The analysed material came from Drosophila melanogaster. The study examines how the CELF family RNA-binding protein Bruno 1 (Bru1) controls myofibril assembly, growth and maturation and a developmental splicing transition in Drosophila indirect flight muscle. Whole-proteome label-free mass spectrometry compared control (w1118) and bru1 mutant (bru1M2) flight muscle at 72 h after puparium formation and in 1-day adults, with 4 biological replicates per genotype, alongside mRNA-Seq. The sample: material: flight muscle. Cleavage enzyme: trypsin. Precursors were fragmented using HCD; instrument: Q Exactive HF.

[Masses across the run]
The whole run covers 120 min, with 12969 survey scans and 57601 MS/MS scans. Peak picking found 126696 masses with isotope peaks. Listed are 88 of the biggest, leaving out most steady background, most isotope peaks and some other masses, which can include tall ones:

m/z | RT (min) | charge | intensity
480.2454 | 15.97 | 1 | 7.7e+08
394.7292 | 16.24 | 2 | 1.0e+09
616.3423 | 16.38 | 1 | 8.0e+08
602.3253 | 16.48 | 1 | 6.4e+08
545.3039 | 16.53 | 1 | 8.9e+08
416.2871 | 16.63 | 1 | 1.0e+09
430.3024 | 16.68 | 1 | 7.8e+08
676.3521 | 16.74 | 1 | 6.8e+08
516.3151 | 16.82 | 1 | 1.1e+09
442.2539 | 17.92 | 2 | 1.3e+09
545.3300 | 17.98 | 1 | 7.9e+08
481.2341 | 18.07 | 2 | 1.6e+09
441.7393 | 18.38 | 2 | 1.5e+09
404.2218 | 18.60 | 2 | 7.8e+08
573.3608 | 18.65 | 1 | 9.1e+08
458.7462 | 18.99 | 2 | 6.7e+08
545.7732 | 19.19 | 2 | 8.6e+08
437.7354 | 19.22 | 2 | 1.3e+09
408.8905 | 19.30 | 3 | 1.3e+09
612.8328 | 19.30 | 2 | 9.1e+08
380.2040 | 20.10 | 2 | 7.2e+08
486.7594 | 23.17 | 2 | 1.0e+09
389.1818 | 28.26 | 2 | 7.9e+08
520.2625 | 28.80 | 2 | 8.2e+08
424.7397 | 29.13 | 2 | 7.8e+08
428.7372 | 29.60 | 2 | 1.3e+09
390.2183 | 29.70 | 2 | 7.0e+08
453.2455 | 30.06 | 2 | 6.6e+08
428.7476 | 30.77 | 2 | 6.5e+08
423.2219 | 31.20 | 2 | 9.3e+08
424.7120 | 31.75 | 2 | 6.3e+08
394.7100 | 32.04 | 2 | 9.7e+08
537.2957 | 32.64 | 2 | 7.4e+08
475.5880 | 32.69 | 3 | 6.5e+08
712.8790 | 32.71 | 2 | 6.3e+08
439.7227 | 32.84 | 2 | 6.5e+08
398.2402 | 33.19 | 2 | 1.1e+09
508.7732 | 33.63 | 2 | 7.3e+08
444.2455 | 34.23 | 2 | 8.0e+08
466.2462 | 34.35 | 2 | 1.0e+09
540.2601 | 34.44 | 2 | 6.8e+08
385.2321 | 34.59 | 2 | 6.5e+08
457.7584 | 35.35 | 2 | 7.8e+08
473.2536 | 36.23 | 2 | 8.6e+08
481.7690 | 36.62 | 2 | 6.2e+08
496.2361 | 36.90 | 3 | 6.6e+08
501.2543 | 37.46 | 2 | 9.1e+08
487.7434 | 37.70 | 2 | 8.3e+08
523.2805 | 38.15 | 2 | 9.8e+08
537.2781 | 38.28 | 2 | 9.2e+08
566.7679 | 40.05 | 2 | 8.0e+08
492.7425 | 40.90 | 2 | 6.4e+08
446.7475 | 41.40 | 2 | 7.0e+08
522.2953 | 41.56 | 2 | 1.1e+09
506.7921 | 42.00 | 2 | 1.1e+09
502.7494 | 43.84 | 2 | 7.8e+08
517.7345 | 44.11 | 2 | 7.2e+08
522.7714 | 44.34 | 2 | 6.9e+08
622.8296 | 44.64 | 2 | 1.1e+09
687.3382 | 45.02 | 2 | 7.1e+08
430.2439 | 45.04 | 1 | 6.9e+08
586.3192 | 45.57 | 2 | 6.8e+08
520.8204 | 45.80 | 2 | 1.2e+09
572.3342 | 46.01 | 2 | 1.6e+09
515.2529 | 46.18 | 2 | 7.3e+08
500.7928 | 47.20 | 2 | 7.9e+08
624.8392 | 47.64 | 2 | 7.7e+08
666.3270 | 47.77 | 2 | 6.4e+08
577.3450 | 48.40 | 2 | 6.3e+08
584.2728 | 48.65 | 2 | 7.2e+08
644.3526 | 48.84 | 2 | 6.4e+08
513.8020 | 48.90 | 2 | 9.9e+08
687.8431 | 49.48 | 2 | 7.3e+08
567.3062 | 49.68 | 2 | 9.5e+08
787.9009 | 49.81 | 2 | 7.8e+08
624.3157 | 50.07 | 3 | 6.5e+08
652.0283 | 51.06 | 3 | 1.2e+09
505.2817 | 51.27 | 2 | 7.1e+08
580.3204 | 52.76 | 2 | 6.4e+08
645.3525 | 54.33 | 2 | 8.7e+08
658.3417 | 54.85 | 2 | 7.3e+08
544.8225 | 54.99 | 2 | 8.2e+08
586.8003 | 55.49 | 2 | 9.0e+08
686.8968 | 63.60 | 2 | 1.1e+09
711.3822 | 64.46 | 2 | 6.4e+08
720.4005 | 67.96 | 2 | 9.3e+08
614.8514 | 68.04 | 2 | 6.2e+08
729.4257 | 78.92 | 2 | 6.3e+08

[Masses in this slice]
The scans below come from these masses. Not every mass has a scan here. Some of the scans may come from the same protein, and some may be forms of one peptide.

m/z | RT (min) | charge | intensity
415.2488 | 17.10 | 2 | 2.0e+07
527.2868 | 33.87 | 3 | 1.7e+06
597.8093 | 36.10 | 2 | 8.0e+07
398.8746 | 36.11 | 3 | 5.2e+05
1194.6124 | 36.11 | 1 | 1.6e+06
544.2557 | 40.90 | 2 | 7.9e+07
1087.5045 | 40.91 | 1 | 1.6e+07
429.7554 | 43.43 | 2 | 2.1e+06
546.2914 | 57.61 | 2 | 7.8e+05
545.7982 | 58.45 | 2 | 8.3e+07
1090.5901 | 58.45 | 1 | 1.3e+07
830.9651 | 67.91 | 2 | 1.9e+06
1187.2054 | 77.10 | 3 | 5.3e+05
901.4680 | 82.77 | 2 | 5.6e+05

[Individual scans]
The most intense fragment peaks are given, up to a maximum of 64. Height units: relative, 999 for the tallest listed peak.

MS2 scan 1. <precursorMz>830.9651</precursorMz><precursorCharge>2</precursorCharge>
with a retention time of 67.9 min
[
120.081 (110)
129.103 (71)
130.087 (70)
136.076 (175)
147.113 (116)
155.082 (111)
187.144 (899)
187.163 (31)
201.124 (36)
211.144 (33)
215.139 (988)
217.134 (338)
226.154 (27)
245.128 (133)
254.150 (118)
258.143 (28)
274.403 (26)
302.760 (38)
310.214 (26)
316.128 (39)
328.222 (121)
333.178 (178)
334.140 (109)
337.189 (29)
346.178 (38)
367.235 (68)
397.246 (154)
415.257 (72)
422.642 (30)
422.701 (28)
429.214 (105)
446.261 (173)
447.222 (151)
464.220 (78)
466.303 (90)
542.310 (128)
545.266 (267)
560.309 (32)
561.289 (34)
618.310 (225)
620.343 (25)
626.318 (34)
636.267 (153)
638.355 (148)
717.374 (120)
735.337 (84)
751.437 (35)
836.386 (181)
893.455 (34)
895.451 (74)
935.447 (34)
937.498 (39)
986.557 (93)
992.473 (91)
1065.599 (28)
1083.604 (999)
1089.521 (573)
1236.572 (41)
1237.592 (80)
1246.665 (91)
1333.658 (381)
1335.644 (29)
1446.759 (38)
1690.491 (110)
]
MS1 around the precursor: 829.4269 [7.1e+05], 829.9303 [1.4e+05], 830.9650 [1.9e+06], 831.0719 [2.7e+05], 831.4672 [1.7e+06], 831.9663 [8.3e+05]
First choice: TLLSYPGVLVGDIGEK - 0.99
Ions assigned: 147.113 y1, 333.178 y3, 446.261 y4, 561.289 y5, 618.310 y6, 717.374 y7, 986.557 y10, 1083.604 y11, 542.310 y11++, 1246.665 y12, 1446.759 y14, 215.139 b2, 328.222 b3, 415.257 b4, 129.103 y1-H2O, 130.087 y1-NH3, 258.143 y2-H2O, 1065.599 y11-H2O, 310.214 b3-H2O, 397.246 b4-H2O, 560.309 b5-H2O, 187.144 a2, 155.082 PG internal, 201.124 LS internal, 254.150 PGV internal, 367.235 PGVL internal, 466.303 PGVLV internal, 136.076 imm(Y)

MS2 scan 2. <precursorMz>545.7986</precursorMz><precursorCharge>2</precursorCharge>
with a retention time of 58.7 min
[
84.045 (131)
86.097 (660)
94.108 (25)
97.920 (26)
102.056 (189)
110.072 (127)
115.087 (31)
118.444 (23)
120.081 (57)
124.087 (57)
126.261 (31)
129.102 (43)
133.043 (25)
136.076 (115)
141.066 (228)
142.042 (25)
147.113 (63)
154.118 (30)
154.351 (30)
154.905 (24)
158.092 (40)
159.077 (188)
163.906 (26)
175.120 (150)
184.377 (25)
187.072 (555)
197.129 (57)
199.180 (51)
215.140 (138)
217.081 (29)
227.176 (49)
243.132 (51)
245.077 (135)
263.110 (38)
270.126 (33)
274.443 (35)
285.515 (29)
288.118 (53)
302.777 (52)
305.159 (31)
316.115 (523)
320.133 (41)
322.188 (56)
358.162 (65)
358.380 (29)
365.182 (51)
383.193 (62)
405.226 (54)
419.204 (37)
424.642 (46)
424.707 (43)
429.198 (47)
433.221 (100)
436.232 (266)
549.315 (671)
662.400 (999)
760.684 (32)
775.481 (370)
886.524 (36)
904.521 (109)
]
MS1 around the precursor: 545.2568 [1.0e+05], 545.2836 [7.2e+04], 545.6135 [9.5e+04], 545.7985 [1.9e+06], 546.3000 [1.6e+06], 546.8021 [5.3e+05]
First choice: ADEILLNFR - 0.99
Ions assigned: 175.120 y1, 322.188 y2, 436.232 y3, 549.315 y4, 662.400 y5, 775.481 y6, 904.521 y7, 187.072 b2, 316.115 b3, 429.198 b4, 158.092 y1-NH3, 305.159 y2-NH3, 419.204 y3-NH3, 886.524 y7-H2O, 159.077 a2, 288.118 a3, 199.180 IL-CO internal, 217.081 DE-CO internal, 227.176 IL internal, 245.077 DE internal, 358.162 DEI internal, 84.045 imm(E-H2O), 86.097 imm(L/I), 102.056 imm(E), 120.081 imm(F)

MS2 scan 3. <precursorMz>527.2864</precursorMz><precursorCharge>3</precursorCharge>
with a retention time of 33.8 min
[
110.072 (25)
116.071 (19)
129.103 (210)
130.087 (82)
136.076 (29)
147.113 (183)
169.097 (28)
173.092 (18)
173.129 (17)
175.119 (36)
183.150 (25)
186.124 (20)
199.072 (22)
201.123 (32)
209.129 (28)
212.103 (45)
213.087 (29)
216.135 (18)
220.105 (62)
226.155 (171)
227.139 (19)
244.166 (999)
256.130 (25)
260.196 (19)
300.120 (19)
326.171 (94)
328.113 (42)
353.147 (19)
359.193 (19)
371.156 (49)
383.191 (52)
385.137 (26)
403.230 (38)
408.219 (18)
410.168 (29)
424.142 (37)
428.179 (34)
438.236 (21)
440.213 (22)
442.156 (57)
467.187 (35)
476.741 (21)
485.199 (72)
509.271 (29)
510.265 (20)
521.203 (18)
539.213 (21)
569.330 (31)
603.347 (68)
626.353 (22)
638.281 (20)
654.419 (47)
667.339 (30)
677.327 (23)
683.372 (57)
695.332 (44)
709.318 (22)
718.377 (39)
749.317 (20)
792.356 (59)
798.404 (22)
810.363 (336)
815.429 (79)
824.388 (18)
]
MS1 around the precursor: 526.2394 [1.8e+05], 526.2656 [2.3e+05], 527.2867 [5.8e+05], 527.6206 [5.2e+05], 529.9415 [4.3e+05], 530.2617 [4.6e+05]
First choice: VTK[Carbamidomethyl]HLEPDTVVER - 0.25 or VTKH[Carbamidomethyl]LEPDTVVER - 0.10
The doubt is over which residue is modified.
Ions assigned for the leading candidate: 175.119 y1, 403.230 y3, 603.347 y5, 718.377 y6, 815.429 y7, 408.219 y7++, 201.123 b2, 798.404 y7-NH3, 173.129 a2, 110.072 imm(H)

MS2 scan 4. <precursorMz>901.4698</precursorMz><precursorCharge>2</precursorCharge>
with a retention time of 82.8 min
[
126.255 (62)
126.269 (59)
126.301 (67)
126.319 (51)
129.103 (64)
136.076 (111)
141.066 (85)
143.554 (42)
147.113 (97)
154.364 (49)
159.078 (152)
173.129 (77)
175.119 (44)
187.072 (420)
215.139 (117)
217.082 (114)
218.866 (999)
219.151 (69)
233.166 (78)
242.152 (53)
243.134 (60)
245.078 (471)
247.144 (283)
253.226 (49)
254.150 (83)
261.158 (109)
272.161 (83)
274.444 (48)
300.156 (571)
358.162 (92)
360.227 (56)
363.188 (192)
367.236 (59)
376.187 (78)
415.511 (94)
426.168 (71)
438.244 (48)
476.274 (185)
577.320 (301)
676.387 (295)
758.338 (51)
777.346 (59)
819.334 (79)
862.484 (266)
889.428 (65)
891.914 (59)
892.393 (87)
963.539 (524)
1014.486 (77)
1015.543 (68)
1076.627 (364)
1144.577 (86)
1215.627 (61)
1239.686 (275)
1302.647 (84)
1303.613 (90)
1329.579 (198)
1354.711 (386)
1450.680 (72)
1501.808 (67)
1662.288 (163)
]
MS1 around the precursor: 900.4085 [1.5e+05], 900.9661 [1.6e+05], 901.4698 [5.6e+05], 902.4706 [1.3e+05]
First choice: GELFDYLTSVVTLSEK isolated at M+1 - 0.99
Ions assigned: 147.113 y1, 363.188 y3, 476.274 y4, 577.320 y5, 676.387 y6, 862.484 y8, 963.539 y9, 1076.627 y10, 1239.686 y11, 1354.711 y12, 187.072 b2, 300.156 b3, 129.103 y1-H2O, 159.078 a2, 272.161 a3, 215.139 LT internal, 217.082 SE internal, 233.166 LF-CO internal, 243.134 EL internal, 261.158 LF internal, 376.187 LFD internal, 426.168 FDY internal, 136.076 imm(Y)

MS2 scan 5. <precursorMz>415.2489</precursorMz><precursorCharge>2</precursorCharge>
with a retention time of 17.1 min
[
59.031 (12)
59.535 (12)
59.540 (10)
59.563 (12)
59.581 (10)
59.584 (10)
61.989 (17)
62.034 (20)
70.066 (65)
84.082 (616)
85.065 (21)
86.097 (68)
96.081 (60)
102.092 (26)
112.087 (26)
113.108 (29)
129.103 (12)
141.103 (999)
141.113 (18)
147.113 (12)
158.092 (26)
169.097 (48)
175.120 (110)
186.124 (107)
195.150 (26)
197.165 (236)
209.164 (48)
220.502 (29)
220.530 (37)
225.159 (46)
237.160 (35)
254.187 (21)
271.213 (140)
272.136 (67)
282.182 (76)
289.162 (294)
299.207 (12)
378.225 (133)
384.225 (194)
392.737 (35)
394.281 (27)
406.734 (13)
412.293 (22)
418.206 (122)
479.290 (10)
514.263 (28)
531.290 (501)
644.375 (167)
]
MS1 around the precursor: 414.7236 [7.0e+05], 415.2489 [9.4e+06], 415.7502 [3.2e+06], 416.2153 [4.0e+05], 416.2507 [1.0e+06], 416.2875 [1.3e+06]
First choice: KAVLDQR - 0.65
Ions assigned: 175.120 y1, 418.206 y3, 531.290 y4, 299.207 b3, 412.293 b4, 158.092 y1-NH3, 514.263 y4-NH3, 282.182 b3-NH3, 394.281 b4-H2O, 271.213 a3, 406.734 parent-NH3++, 84.082 imm(K-NH3), 86.097 imm(L/I), 112.087 imm(R-NH3)

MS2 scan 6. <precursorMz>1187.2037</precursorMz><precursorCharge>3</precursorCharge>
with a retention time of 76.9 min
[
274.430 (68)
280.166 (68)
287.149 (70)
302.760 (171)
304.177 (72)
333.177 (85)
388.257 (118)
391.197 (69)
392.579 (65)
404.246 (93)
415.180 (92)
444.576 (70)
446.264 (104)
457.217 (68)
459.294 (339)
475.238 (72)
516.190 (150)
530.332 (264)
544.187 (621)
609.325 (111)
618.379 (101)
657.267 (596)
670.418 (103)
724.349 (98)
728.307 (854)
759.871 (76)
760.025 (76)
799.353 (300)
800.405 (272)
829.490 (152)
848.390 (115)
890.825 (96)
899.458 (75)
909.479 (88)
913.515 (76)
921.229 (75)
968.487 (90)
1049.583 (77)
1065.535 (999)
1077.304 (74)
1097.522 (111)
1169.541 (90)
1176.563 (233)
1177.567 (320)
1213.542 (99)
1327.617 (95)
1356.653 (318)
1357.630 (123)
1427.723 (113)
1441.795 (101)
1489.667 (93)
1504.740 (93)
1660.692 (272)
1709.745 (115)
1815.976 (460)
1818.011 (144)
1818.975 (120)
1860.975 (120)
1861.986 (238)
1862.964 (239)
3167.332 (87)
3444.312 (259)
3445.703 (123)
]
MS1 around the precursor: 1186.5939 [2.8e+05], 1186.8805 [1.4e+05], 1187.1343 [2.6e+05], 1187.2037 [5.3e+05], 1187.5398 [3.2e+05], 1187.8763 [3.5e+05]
First choice: FRPTTTTYEDNYGYTMNFYQPMLDYLDAK isolated at M+1 - 0.85
Ions assigned: 333.177 y3, 446.264 y4, 609.325 y5, 724.349 y6, 1065.535 y9, 1356.653 y11, 304.177 b2, 968.487 b8, 1097.522 b9, 1489.667 b12, 1709.745 b14, 1176.563 y10-NH3, 287.149 b2-NH3, 1177.567 y10-NH3 isotope

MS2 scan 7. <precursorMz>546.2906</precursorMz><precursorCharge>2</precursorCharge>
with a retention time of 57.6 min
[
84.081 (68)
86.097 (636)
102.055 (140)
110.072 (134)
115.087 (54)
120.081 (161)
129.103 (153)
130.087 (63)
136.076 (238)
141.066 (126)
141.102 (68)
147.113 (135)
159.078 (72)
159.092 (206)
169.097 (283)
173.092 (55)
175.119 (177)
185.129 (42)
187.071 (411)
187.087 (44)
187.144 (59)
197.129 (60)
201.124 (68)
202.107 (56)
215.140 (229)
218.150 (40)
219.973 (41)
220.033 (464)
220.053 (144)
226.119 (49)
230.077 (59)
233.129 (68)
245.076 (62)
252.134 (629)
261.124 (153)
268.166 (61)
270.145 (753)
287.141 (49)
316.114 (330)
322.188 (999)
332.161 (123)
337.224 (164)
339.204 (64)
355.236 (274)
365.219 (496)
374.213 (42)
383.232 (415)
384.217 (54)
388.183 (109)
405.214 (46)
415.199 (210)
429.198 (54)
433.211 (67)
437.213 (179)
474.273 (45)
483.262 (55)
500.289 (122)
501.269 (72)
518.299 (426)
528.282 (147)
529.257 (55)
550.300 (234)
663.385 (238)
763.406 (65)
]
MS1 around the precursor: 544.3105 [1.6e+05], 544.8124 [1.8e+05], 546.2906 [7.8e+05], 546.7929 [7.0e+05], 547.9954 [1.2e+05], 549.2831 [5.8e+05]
Against scan 2, this peptide measures about 0.98 Da heavier. The peaks in common include scan 2's b2, b3, b4, y1 and y2. Moved by the same mass: that scan's y3 to 437.213, y4 to 550.300, y5 to 663.385.
First choice: ADEILLN[Deamidated]FR - 0.99
Ions assigned: 175.119 y1, 322.188 y2, 437.213 y3, 550.300 y4, 663.385 y5, 187.071 b2, 316.114 b3, 429.198 b4, 159.078 a2, 86.097 imm(L/I), 102.055 imm(E), 120.081 imm(F)

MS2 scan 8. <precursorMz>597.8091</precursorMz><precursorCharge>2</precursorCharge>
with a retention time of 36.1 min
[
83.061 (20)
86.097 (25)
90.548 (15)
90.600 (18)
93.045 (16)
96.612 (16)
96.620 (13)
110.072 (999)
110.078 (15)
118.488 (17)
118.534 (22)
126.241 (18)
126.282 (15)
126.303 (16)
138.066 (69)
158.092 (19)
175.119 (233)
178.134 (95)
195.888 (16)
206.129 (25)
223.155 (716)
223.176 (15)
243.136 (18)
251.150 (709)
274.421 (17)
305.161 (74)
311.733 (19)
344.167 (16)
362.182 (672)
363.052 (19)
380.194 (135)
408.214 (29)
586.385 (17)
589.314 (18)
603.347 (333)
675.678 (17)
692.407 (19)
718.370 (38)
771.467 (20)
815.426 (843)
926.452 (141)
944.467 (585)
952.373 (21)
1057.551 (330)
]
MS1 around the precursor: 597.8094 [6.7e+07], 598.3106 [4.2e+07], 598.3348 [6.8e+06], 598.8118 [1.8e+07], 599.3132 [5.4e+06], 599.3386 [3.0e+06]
First choice: HLEPDTVVER - 0.99
Ions assigned: 175.119 y1, 603.347 y5, 718.370 y6, 815.426 y7, 408.214 y7++, 944.467 y8, 1057.551 y9, 251.150 b2, 380.194 b3, 158.092 y1-NH3, 926.452 y8-H2O, 362.182 b3-H2O, 223.155 a2, 243.136 LE internal, 86.097 imm(L/I), 110.072 imm(H)

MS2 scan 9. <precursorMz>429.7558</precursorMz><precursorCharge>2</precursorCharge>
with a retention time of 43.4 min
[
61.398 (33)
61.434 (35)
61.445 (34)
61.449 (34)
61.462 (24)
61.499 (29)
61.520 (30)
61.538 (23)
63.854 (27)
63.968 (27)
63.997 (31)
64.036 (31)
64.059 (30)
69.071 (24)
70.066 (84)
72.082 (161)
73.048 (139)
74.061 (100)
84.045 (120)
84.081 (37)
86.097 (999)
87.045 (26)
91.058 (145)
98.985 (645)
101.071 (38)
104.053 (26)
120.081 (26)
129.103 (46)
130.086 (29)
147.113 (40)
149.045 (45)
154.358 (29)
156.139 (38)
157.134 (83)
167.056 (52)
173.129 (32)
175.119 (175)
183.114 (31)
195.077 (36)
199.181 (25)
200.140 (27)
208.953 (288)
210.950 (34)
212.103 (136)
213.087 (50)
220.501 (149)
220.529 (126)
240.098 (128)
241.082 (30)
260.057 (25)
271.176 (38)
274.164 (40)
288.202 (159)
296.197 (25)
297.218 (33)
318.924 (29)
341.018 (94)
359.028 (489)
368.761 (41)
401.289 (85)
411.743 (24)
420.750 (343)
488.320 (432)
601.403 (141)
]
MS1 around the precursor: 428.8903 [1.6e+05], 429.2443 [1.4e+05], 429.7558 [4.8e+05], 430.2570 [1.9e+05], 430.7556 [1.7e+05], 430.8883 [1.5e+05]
First choice: QEISILR - 0.85
Ions assigned: 175.119 y1, 288.202 y2, 401.289 y3, 488.320 y4, 601.403 y5, 271.176 y2-NH3, 240.098 b2-H2O, 241.082 b2-NH3, 101.071 a1, 420.750 parent-H2O++, 84.045 imm(E-H2O), 86.097 imm(L/I)

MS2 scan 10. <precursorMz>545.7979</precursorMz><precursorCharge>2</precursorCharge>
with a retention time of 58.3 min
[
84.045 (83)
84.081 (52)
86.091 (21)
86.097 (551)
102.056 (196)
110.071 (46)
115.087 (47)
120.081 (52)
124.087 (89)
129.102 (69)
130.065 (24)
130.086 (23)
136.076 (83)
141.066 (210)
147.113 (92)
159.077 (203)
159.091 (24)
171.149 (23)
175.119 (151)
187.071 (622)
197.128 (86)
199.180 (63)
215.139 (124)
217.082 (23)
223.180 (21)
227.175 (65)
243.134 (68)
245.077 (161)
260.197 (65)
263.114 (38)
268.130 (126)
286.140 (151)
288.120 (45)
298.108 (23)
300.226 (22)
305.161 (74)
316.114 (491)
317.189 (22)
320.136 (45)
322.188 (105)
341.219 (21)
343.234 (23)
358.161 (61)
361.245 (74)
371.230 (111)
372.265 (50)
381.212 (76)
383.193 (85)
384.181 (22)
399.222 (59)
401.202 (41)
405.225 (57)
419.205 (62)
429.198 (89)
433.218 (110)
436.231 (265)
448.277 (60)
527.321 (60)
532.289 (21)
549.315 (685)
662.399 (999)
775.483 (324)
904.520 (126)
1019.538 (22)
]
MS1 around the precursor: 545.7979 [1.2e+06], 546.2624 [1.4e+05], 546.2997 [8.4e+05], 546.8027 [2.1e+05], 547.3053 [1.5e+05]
The same precursor as scan 2 and at about the same time. Recurring here: scan 2's b4, y1, y2, y3, y4, y5, y6 and y7.
First choice: ADEILLNFR - 0.99
Ions assigned: 175.119 y1, 322.188 y2, 436.231 y3, 549.315 y4, 662.399 y5, 775.483 y6, 904.520 y7, 187.071 b2, 316.114 b3, 429.198 b4, 305.161 y2-NH3, 419.205 y3-NH3, 532.289 y4-NH3, 159.077 a2, 288.120 a3, 401.202 a4, 199.180 IL-CO internal, 215.139 EI-CO internal, 217.082 DE-CO internal, 227.175 IL internal, 243.134 EI internal, 245.077 DE internal, 341.219 LLN internal, 358.161 DEI internal, 84.045 imm(E-H2O), 86.097 imm(L/I), 102.056 imm(E), 120.081 imm(F)

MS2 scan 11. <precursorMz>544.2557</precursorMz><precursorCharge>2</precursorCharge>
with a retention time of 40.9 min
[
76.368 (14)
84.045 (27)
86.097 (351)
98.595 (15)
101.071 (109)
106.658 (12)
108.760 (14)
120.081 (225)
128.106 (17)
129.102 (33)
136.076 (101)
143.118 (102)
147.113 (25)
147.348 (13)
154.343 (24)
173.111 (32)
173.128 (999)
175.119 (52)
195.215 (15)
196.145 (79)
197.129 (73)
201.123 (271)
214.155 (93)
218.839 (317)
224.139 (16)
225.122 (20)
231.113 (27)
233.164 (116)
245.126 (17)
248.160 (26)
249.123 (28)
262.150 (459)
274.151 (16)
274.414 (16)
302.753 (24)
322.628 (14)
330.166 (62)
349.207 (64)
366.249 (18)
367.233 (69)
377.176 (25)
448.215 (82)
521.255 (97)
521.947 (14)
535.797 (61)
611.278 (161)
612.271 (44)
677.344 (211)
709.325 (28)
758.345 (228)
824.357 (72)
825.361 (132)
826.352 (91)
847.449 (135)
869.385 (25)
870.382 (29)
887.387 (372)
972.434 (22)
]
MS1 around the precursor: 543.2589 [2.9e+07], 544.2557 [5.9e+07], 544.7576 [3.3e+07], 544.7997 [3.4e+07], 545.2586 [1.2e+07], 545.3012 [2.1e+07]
First choice: TVEFYADSR - 0.99
Ions assigned: 175.119 y1, 262.150 y2, 377.176 y3, 448.215 y4, 611.278 y5, 758.345 y6, 887.387 y7, 201.123 b2, 330.166 b3, 826.352 b7, 245.126 y2-NH3, 869.385 y7-H2O, 173.128 a2, 84.045 imm(E-H2O), 120.081 imm(F), 136.076 imm(Y)
Probable second peptide in the scan: QLGIGVGDTTK/2 at m/z 544.80, with 147.113 y1, 248.160 y2, 349.207 y3, 521.255 y5, 677.344 y7, 847.449 y9

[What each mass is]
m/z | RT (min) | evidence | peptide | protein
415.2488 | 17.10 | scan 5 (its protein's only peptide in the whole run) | KAVLDQR (uncertain) | Transposase (I7DFE5), if the peptide is right (rests on one peptide)
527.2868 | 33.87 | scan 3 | VTK[Carbamidomethyl]HLEPDTVVER (only a guess) | Prm, if the peptide is right
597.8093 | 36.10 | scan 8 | HLEPDTVVER | Prm
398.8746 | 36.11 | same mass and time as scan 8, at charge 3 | HLEPDTVVER | Prm
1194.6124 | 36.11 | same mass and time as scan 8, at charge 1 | HLEPDTVVER | Prm
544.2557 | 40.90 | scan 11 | TVEFYADSR | a variant or close relative of Prm
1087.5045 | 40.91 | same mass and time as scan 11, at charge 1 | TVEFYADSR | a variant or close relative of Prm
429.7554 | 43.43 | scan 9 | QEISILR | PhKgamma
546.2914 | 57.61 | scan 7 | ADEILLN[Deamidated]FR | Prm
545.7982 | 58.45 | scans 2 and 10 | ADEILLNFR | Prm
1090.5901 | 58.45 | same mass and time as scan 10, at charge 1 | ADEILLNFR | Prm
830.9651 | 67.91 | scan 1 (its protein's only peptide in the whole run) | TLLSYPGVLVGDIGEK | Acyl-coenzyme A oxidase (Q95TH0) (rests on one peptide)
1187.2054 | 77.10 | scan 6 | FRPTTTTYEDNYGYTMNFYQPMLDYLDAK isolated at M+1 | Prm
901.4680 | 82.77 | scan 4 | GELFDYLTSVVTLSEK isolated at M+1 | PhKgamma

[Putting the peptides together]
- Scans 2, 6, 7, 8, 10 and 11: 4 peptides of Paramyosin, short form (Prm, P35416) or of its close relatives. Scan 3 may belong here too.
- Scans 4 and 9: 2 peptides of phosphorylase kinase (PhKgamma, Q9VYV7). These scans cover residues 76-82 and 113-128 of its 560 residues.